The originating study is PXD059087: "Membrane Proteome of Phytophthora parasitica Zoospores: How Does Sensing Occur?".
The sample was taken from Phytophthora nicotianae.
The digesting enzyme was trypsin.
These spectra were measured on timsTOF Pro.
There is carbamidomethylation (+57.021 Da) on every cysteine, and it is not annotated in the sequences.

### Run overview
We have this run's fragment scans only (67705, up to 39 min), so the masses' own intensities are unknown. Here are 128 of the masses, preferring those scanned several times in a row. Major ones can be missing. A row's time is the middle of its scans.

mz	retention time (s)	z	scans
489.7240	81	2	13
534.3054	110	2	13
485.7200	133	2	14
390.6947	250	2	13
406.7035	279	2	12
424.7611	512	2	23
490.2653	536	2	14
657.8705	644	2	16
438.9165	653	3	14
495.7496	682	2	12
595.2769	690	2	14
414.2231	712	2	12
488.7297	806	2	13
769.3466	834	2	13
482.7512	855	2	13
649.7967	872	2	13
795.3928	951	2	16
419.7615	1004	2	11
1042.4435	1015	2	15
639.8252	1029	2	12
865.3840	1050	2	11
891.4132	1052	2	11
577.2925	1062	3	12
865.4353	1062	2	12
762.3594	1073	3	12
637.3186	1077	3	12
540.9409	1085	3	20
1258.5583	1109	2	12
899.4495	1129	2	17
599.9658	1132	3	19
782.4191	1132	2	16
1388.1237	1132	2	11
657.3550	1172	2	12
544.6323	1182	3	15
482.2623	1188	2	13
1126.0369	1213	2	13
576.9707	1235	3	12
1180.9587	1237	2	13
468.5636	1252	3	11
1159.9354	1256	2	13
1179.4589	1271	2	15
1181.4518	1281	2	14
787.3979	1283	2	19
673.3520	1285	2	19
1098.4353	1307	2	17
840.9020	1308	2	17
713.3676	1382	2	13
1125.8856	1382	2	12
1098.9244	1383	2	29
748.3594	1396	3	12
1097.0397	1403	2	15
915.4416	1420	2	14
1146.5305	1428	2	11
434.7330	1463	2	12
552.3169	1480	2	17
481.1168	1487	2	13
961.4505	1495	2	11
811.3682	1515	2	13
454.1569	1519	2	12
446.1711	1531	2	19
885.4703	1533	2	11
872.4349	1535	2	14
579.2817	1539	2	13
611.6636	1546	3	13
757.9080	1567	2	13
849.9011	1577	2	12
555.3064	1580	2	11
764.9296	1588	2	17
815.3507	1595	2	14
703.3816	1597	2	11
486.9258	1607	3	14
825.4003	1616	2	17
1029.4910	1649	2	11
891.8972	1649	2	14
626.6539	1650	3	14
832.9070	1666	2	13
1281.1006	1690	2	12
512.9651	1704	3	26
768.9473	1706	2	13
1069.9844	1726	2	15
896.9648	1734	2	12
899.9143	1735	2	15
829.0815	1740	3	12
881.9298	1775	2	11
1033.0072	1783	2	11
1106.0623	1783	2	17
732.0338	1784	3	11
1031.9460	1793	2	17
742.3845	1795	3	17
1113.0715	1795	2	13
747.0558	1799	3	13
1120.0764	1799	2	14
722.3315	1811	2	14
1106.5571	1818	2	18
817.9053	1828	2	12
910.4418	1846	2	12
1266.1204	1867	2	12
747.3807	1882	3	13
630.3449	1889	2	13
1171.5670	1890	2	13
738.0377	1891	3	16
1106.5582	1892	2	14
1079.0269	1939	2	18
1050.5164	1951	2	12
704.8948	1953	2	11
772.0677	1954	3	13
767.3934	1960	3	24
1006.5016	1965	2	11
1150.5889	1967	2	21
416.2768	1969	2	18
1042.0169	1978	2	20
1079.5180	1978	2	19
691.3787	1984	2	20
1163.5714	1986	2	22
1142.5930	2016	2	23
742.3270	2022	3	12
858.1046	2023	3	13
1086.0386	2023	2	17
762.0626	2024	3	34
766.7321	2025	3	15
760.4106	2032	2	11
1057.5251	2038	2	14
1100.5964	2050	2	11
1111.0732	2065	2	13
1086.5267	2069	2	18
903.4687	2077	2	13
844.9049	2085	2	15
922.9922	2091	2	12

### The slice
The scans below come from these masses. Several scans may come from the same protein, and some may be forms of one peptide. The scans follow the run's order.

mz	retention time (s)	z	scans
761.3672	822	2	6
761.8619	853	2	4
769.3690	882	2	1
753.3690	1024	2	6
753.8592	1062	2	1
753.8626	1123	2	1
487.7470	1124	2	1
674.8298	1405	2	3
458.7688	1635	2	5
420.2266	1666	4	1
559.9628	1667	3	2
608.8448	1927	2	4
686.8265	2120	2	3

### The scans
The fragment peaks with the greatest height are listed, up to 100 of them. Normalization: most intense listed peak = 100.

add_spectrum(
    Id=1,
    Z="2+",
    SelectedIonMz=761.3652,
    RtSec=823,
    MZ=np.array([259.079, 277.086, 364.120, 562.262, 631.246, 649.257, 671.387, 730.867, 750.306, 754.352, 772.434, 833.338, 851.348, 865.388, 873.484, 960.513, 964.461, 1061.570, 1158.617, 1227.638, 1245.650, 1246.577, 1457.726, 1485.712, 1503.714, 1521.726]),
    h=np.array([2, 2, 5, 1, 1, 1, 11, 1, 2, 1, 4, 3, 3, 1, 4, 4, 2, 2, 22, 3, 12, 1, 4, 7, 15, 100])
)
Plausible peptides:
* M(ox)ESPTSTTPLNATR: 99%
Fragment matches:
* 671.387 = y6
* 772.434 = y7
* 873.484 = y8
* 960.513 = y9
* 1061.570 = y10
* 1158.617 = y11
* 1245.650 = y12
* 277.086 = b2
* 364.120 = b3
* 649.257 = b6
* 750.306 = b7
* 851.348 = b8
* 1246.577 = b12
* 1227.638 = y12-H2O
* 259.079 = b2-H2O
* 631.246 = b6-H2O
* 833.338 = b8-H2O
* 1521.726 = p

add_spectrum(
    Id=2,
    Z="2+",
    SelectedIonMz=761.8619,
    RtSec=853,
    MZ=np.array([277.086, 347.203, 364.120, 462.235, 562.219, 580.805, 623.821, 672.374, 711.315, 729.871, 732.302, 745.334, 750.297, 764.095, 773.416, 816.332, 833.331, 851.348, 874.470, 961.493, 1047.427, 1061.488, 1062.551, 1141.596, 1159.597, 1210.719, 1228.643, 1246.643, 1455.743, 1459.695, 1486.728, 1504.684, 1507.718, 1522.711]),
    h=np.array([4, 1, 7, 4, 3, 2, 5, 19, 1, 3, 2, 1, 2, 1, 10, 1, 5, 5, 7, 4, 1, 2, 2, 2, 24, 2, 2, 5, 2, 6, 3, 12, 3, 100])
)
Relative to scan 1, the neutral mass is about 0.99 Da heavier. Recurring here: scan 1's b2, b3, b7 and b8. Moved by the same mass: that scan's y6 to 672.374, y7 to 773.416, y8 to 874.470, y9 to 961.493, y10 to 1062.551.
Plausible peptides:
* M(ox)ESPTSTTPLN(deam)ATR: 98%
Fragment matches:
* 347.203 = y3
* 462.235 = y4
* 672.374 = y6
* 773.416 = y7
* 874.470 = y8
* 961.493 = y9
* 1062.551 = y10
* 1159.597 = y11
* 1246.643 = y12
* 623.821 = y12++
* 277.086 = b2
* 364.120 = b3
* 562.219 = b5
* 750.297 = b7
* 851.348 = b8
* 1061.488 = b10
* 1141.596 = y11-H2O
* 833.331 = b8-H2O
* 1522.711 = p

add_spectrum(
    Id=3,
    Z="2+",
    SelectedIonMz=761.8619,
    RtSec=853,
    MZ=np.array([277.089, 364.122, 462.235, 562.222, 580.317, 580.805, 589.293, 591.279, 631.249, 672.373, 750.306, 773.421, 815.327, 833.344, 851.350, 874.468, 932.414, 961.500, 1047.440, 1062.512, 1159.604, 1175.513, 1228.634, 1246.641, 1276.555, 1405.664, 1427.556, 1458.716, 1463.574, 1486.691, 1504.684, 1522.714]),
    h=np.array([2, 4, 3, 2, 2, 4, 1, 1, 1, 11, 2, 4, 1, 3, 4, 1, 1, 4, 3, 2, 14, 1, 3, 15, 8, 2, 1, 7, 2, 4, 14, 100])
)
The same precursor as scan 2 and at about the same time. Shared peaks include that scan's b8, y4, y6, y7, y8, y9, y11 and y12.
Plausible peptides:
* M(ox)ESPTSTTPLN(deam)ATR: 95%
Fragment matches:
* 462.235 = y4
* 672.373 = y6
* 773.421 = y7
* 874.468 = y8
* 961.500 = y9
* 1159.604 = y11
* 1246.641 = y12
* 277.089 = b2
* 364.122 = b3
* 562.222 = b5
* 750.306 = b7
* 851.350 = b8
* 1228.634 = y12-H2O
* 631.249 = b6-H2O
* 833.344 = b8-H2O
* 1522.714 = p

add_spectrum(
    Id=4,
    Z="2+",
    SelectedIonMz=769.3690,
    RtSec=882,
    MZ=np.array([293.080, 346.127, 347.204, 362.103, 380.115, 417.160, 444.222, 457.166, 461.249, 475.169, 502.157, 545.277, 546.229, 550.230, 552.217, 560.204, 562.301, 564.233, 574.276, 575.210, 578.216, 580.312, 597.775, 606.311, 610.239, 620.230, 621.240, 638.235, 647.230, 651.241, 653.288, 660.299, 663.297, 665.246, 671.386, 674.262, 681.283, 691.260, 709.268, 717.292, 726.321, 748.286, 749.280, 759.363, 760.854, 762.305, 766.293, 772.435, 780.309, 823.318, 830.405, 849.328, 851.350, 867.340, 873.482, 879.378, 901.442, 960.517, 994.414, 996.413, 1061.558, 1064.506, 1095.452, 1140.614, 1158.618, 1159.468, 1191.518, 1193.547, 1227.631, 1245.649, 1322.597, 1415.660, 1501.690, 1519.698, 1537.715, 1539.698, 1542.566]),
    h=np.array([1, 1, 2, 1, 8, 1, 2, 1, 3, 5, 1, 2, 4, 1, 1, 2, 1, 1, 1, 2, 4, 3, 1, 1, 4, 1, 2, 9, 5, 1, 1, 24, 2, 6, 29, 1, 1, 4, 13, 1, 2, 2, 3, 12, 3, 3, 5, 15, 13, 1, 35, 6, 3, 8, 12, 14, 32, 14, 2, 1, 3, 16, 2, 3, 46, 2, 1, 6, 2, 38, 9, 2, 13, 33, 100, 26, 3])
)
Compared with scan 1, the neutral mass is about 16.01 Da heavier. The peaks in common include scan 1's y6, y7, y8, y9, y10, y11 and y12. Moved by the same mass: that scan's b8 to 867.340.
Plausible peptides:
* M(diox)ESPTSTTPLNATR: 90%
Fragment matches:
* 347.204 = y3
* 461.249 = y4
* 671.386 = y6
* 772.435 = y7
* 873.482 = y8
* 960.517 = y9
* 1061.558 = y10
* 1158.618 = y11
* 1245.649 = y12
* 293.080 = b2
* 380.115 = b3
* 578.216 = b5
* 665.246 = b6
* 766.293 = b7
* 867.340 = b8
* 1191.518 = b11
* 444.222 = y4-NH3
* 1140.614 = y11-H2O
* 1227.631 = y12-H2O
* 362.103 = b3-H2O
* 560.204 = b5-H2O
* 647.230 = b6-H2O
* 748.286 = b7-H2O
* 849.328 = b8-H2O
* 760.854 = p-NH3++
* 1537.715 = p

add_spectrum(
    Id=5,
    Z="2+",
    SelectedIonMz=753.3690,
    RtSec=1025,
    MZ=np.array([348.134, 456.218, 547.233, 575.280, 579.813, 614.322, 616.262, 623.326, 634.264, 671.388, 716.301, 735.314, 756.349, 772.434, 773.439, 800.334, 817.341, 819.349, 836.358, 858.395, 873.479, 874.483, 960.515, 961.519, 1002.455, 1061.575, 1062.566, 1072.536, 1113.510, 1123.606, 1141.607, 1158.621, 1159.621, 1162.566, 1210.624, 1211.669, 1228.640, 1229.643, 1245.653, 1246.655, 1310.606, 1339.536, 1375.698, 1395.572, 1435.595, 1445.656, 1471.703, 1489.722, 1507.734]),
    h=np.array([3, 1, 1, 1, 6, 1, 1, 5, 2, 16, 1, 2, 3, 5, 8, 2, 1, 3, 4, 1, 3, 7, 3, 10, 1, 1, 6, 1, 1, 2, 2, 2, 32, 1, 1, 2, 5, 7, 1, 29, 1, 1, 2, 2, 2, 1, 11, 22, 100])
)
Compared with scan 1, this peptide measures about 15.99 Da lighter. Recurring here: that scan's y6, y7, y8, y9, y10, y11 and y12.
Plausible peptides:
* MESPTSTTPLNATR: 99%
Fragment matches:
* 671.388 = y6
* 772.434 = y7
* 873.479 = y8
* 960.515 = y9
* 1061.575 = y10
* 1158.621 = y11
* 579.813 = y11++
* 1245.653 = y12
* 623.326 = y12++
* 1141.607 = y11-NH3
* 1228.640 = y12-NH3
* 614.322 = y12-H2O++
* 716.301 = b7-H2O
* 817.341 = b8-H2O
* 1229.643 = y12-NH3 13C

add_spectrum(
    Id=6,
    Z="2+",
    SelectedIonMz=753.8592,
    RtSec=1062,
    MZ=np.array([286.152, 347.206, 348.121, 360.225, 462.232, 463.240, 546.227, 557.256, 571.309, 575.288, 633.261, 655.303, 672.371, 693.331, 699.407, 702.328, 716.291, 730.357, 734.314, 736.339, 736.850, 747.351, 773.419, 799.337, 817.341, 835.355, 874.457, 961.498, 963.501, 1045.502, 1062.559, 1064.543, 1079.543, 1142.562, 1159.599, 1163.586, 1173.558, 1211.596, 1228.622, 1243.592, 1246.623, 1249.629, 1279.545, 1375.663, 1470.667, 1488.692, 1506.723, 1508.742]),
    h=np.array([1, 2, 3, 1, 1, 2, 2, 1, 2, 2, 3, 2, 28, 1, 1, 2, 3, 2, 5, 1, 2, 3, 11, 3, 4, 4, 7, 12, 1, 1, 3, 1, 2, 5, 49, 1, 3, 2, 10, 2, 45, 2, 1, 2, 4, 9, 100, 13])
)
Compared with scan 5, this peptide measures about 0.98 Da heavier. Shifted by that mass: scan 5's y6 to 672.371, y7 to 773.419, y8 to 874.457, y9 to 961.498, y10 to 1062.559.
Plausible peptides:
* MESPTSTTPLN(deam)ATR: 99%
Fragment matches:
* 347.206 = y3
* 462.232 = y4
* 672.371 = y6
* 773.419 = y7
* 874.457 = y8
* 961.498 = y9
* 1062.559 = y10
* 1159.599 = y11
* 1246.623 = y12
* 1375.663 = y13
* 348.121 = b3
* 546.227 = b5
* 633.261 = b6
* 734.314 = b7
* 835.355 = b8
* 1045.502 = b10
* 1142.562 = y11-NH3
* 571.309 = y11-H2O++
* 1228.622 = y12-H2O
* 716.291 = b7-H2O
* 817.341 = b8-H2O
* 1506.723 = p

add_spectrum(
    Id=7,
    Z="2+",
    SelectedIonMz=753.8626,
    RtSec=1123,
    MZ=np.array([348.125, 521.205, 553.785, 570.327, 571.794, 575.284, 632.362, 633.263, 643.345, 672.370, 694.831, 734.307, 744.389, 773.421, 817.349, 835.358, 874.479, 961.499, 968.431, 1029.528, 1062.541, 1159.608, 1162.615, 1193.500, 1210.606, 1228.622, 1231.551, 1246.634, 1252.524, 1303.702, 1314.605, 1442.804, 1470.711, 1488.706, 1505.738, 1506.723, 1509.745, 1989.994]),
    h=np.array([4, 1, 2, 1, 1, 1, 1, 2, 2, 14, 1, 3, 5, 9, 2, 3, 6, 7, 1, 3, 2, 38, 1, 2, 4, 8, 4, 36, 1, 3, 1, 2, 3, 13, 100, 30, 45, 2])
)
The same precursor as scan 6. The peaks in common include scan 6's b7, b8, y6, y7, y9, y10, y11 and y12.
Plausible peptides:
* MESPTSTTPLN(deam)ATR: 90%
Fragment matches:
* 672.370 = y6
* 773.421 = y7
* 874.479 = y8
* 961.499 = y9
* 1062.541 = y10
* 1159.608 = y11
* 1246.634 = y12
* 348.125 = b3
* 633.263 = b6
* 734.307 = b7
* 835.358 = b8
* 1231.551 = b12
* 571.794 = y11-NH3++
* 1228.622 = y12-H2O
* 817.349 = b8-H2O
* 1314.605 = b13-H2O
* 1506.723 = p

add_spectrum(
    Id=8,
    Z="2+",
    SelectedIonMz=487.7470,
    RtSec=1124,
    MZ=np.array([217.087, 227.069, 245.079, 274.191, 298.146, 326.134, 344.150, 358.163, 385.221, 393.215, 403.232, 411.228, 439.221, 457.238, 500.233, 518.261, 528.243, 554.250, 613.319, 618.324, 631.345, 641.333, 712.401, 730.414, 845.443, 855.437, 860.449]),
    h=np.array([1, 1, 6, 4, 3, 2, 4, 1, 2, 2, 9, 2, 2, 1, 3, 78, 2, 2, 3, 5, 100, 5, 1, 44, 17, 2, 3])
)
Plausible peptides:
* EDVIDEVR: 99%
Fragment matches:
* 274.191 = y2
* 403.232 = y3
* 518.261 = y4
* 631.345 = y5
* 730.414 = y6
* 845.443 = y7
* 245.079 = b2
* 344.150 = b3
* 457.238 = b4
* 385.221 = y3-H2O
* 712.401 = y6-H2O
* 227.069 = b2-H2O
* 326.134 = b3-H2O
* 439.221 = b4-H2O
* 554.250 = b5-H2O
* 217.087 = a2
* 358.163 = int. IDE

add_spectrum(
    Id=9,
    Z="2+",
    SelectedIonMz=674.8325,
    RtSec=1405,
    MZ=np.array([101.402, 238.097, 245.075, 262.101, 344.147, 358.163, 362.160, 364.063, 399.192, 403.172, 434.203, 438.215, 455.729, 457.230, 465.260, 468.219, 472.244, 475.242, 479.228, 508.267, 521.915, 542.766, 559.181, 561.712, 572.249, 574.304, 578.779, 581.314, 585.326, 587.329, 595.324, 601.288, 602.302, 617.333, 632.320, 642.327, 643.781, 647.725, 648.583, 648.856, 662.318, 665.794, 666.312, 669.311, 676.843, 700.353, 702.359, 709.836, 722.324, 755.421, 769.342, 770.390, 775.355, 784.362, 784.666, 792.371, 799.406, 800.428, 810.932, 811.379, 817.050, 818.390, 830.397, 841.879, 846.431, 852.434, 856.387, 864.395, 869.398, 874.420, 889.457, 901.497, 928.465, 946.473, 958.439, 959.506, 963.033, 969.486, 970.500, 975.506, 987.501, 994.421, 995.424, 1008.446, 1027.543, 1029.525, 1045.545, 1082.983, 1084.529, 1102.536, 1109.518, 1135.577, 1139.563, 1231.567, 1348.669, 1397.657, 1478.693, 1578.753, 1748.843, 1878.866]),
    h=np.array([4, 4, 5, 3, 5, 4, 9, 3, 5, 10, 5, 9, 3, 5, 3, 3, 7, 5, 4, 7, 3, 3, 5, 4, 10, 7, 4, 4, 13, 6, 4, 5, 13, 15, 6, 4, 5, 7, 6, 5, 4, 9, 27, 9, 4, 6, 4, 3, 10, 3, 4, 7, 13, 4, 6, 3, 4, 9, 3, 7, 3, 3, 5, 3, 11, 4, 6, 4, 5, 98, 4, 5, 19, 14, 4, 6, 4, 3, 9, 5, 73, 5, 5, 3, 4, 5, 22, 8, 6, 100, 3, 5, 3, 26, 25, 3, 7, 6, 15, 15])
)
Plausible peptides:
* SSEVKEDVIDEV: 99%
Fragment matches:
* 362.160 = y3
* 475.242 = y4
* 574.304 = y5
* 818.390 = y7
* 946.473 = y8
* 1045.545 = y9
* 775.355 = b7
* 874.420 = b8
* 987.501 = b9
* 1102.536 = b10
* 1231.567 = b11
* 344.147 = y3-H2O
* 457.230 = y4-H2O
* 928.465 = y8-H2O
* 1027.543 = y9-H2O
* 578.779 = y10-H2O++
* 969.486 = b9-H2O
* 1084.529 = b10-H2O
* 542.766 = b10-H2O++
* 959.506 = a9
* 666.312 = p-NH3++
* 358.163 = int. IDE
* 472.244 = int. VKED

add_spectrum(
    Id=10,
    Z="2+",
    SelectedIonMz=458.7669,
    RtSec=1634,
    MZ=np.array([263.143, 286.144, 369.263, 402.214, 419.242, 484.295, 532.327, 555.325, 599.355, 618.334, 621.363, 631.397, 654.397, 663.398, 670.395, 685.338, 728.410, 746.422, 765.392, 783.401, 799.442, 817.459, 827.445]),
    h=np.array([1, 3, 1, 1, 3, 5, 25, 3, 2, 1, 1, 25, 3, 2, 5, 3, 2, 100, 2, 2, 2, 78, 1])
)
Plausible peptides:
* VADVIRPF: 99%
Fragment matches:
* 263.143 = y2
* 419.242 = y3
* 532.327 = y4
* 631.397 = y5
* 746.422 = y6
* 817.459 = y7
* 286.144 = b3
* 654.397 = b6
* 402.214 = y3-NH3
* 728.410 = y6-H2O
* 799.442 = y7-H2O
* 369.263 = int. VIR

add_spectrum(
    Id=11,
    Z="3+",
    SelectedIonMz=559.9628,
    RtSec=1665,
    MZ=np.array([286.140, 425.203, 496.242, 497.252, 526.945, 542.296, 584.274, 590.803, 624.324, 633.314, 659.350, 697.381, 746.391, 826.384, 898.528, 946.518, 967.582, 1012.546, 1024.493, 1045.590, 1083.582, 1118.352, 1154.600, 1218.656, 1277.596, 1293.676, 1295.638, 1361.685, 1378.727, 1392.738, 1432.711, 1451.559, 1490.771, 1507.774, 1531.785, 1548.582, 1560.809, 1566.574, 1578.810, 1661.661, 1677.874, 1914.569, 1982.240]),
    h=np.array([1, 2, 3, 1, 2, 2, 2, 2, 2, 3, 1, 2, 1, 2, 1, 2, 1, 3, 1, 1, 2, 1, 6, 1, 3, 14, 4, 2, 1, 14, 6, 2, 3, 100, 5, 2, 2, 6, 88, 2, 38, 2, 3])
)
Relative to scan 10, this peptide measures about 761.35 Da heavier. Recurring here: scan 10's b3. Moved by the same mass: scan 10's y2 to 1024.493 (y8 here), y4 to 1293.676 (y10 here), y5 to 1392.738 (y11 here), y6 to 1507.774 (y12 here), y7 to 1578.810 (y13 here).
Plausible peptides:
* VADVIRPFFHAYDK: 99%
Fragment matches:
* 425.203 = y3
* 496.242 = y4
* 1024.493 = y8
* 590.803 = y9++
* 1293.676 = y10
* 1392.738 = y11
* 1507.774 = y12
* 1578.810 = y13
* 526.945 = y13+++
* 286.140 = b3
* 898.528 = b8
* 1045.590 = b9
* 1531.785 = b13
* 1490.771 = y12-NH3
* 1560.809 = y13-H2O
* 1677.874 = p

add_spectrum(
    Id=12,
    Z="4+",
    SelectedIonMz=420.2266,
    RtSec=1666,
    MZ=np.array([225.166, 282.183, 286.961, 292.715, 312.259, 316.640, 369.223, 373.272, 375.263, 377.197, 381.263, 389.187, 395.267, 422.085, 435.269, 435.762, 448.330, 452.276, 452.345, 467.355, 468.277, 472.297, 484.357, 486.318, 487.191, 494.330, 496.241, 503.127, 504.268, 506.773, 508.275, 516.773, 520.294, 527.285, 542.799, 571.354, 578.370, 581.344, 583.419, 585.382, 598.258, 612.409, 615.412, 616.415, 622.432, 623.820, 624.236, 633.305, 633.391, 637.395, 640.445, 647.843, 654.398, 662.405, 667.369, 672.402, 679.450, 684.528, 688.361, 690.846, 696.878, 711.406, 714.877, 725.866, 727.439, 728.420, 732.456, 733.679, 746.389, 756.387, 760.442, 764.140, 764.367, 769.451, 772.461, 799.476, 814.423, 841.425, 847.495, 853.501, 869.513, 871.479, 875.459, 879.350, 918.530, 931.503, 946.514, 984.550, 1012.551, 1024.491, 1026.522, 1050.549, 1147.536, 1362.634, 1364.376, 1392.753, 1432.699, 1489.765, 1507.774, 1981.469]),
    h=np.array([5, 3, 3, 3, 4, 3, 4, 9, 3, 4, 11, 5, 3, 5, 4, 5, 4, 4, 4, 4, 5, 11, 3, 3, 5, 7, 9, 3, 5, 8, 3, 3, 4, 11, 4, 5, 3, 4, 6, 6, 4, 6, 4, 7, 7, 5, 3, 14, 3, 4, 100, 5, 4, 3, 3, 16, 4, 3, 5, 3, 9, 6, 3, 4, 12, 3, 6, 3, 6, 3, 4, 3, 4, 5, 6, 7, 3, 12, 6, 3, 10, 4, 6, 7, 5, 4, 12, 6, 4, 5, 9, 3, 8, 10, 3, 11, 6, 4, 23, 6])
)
Same neutral mass as scan 11, in a different charge state and at about the same time. Recurring here: that scan's y4, y8, y11 and y12.
Plausible peptides:
* VADVIRPFFHAYDK: 90%
Fragment matches:
* 496.241 = y4
* 633.305 = y5
* 1024.491 = y8
* 1392.753 = y11
* 696.878 = y11++
* 1507.774 = y12
* 654.398 = b6
* 688.361 = y11-NH3++
* 1489.765 = y12-H2O

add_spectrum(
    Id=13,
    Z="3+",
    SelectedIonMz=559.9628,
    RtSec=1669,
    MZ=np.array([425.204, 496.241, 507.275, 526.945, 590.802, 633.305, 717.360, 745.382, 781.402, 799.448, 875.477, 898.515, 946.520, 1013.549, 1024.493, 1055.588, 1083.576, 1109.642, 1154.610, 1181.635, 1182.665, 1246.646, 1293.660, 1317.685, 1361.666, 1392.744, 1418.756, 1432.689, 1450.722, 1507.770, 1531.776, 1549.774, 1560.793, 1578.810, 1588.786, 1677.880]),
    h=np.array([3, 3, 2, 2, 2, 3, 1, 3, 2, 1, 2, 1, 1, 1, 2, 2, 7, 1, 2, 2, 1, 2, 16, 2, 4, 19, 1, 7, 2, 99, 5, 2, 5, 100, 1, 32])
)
Same precursor as scan 11 and at about the same time. Shared peaks include scan 11's y3, y4, y8, y9++, y11, y12, y13 and y13+++.
Plausible peptides:
* VADVIRPFFHAYDK: 99%
Fragment matches:
* 425.204 = y3
* 496.241 = y4
* 633.305 = y5
* 1024.493 = y8
* 590.802 = y9++
* 1392.744 = y11
* 1507.770 = y12
* 1578.810 = y13
* 526.945 = y13+++
* 898.515 = b8
* 1531.776 = b13
* 745.382 = y12-H2O++
* 1560.793 = y13-H2O
* 781.402 = y13-NH3++
* 1677.880 = p

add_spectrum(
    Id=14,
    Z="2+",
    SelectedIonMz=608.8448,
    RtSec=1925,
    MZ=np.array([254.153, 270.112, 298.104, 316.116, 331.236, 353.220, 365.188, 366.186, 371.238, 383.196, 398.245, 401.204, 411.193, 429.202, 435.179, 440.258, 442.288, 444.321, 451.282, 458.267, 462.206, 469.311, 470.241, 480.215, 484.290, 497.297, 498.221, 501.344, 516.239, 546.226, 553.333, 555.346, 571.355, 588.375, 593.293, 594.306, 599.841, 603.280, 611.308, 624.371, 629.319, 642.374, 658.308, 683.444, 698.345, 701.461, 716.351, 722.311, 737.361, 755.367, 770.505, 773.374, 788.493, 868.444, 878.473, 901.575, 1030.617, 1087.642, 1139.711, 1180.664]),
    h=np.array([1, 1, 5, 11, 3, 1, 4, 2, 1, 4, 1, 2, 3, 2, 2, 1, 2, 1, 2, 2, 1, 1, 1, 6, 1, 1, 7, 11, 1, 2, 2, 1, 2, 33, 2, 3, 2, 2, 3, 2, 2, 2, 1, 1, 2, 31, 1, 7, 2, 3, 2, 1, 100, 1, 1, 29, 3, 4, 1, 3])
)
Plausible peptides:
* EGEISLSGILAK: 99%
Fragment matches:
* 331.236 = y3
* 444.321 = y4
* 501.344 = y5
* 588.375 = y6
* 701.461 = y7
* 788.493 = y8
* 901.575 = y9
* 1030.617 = y10
* 1087.642 = y11
* 316.116 = b3
* 429.202 = b4
* 516.239 = b5
* 629.319 = b6
* 716.351 = b7
* 773.374 = b8
* 683.444 = y7-H2O
* 442.288 = y9-H2O++
* 298.104 = b3-H2O
* 411.193 = b4-H2O
* 498.221 = b5-H2O
* 611.308 = b6-H2O
* 698.345 = b7-H2O
* 755.367 = b8-H2O
* 868.444 = b9-H2O
* 401.204 = a4
* 599.841 = p-H2O++

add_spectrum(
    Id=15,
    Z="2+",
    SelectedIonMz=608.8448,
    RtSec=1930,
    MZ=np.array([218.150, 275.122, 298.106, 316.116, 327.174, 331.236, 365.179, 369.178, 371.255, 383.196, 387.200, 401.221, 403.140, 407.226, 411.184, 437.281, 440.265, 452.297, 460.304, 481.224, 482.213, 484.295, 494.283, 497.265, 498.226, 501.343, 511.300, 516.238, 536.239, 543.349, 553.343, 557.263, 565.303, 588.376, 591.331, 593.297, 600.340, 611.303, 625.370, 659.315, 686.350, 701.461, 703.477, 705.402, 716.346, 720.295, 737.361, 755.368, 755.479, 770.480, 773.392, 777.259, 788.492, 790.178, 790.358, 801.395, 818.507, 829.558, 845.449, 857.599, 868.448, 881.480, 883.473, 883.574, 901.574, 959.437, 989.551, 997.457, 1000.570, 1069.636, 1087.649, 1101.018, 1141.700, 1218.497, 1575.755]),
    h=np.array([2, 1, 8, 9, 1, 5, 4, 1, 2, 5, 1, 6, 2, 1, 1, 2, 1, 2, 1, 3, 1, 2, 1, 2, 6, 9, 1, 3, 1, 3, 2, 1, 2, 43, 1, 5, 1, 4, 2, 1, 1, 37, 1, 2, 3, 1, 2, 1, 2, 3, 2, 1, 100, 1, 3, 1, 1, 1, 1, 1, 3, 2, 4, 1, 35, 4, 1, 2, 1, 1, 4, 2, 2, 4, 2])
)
The same precursor as scan 14 and at about the same time. Recurring here: scan 14's b7, y3, y5, y6, y7, y8, y9 and y11.
Plausible peptides:
* EGEISLSGILAK: 99%
Fragment matches:
* 218.150 = y2
* 331.236 = y3
* 501.343 = y5
* 588.376 = y6
* 701.461 = y7
* 788.492 = y8
* 901.574 = y9
* 1087.649 = y11
* 316.116 = b3
* 516.238 = b5
* 716.346 = b7
* 770.480 = y8-H2O
* 883.574 = y9-H2O
* 1069.636 = y11-H2O
* 298.106 = b3-H2O
* 498.226 = b5-H2O
* 611.303 = b6-H2O
* 755.368 = b8-H2O
* 868.448 = b9-H2O

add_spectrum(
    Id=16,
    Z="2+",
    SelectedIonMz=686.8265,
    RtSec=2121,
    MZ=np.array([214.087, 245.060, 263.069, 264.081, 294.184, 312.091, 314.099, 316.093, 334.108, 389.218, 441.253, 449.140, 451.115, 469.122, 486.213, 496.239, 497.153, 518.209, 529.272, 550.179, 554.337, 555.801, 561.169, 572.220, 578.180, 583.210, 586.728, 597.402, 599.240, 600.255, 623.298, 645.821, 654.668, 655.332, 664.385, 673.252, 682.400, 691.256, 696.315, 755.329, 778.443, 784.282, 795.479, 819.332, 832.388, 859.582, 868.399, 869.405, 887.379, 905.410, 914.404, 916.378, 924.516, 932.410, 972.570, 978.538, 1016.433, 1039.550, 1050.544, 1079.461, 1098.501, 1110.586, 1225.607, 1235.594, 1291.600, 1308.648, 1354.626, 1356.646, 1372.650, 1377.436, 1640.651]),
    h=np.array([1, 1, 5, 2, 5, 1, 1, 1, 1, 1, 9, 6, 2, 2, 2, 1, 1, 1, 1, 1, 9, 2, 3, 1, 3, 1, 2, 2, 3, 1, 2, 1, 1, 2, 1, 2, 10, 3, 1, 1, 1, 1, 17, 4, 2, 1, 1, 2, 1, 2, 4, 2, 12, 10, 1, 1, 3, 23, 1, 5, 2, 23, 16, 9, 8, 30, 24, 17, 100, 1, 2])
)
Plausible peptides:
* M(ox)DADELQLFFK: 99%
Fragment matches:
* 294.184 = y2
* 441.253 = y3
* 554.337 = y4
* 682.400 = y5
* 795.479 = y6
* 924.516 = y7
* 1039.550 = y8
* 1110.586 = y9
* 555.801 = y9++
* 1225.607 = y10
* 263.069 = b2
* 334.108 = b3
* 449.140 = b4
* 578.180 = b5
* 691.256 = b6
* 819.332 = b7
* 932.410 = b8
* 1079.461 = b9
* 778.443 = y6-NH3
* 245.060 = b2-H2O
* 316.093 = b3-H2O
* 673.252 = b6-H2O
* 755.329 = b7-CH4SO
* 914.404 = b8-H2O
* 1372.650 = p
* 389.218 = int. QLF

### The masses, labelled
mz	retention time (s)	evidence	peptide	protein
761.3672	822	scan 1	M(ox)ESPTSTTPLNATR	Ca2:Cation Antiporter (CaCA) Family (W2MDT9)
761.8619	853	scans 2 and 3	M(ox)ESPTSTTPLN(deam)ATR	Ca2:Cation Antiporter (CaCA) Family (W2MDT9)
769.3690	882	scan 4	M(diox)ESPTSTTPLNATR	Ca2:Cation Antiporter (CaCA) Family (W2MDT9)
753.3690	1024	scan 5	MESPTSTTPLNATR	Ca2:Cation Antiporter (CaCA) Family (W2MDT9)
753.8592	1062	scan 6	MESPTSTTPLN(deam)ATR	Ca2:Cation Antiporter (CaCA) Family (W2MDT9)
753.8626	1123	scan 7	MESPTSTTPLN(deam)ATR	Ca2:Cation Antiporter (CaCA) Family (W2MDT9)
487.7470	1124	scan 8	EDVIDEVR	Ca2:Cation Antiporter (CaCA) Family (W2MDT9)
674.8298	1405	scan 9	SSEVKEDVIDEV	Ca2:Cation Antiporter (CaCA) Family (W2MDT9)
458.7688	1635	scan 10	VADVIRPF	Ca2:Cation Antiporter (CaCA) Family (W2MDT9)
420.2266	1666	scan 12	VADVIRPFFHAYDK	Ca2:Cation Antiporter (CaCA) Family (W2MDT9)
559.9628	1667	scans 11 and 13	VADVIRPFFHAYDK	Ca2:Cation Antiporter (CaCA) Family (W2MDT9)
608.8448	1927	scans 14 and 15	EGEISLSGILAK	Ca2:Cation Antiporter (CaCA) Family (W2MDT9)
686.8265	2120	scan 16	M(ox)DADELQLFFK	Ca2:Cation Antiporter (CaCA) Family (W2MDT9)

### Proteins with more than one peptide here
- Scans 1, 2, 3, 4, 5, 6, 7, 8, 9, 10, 11, 12, 13, 14, 15 and 16: 7 peptides of Ca2:Cation Antiporter (CaCA) Family (AM587_10002516, W2MDT9). These scans cover residues 224-236, 242-253, 260-273, 279-292 and 298-308 of its 563 residues.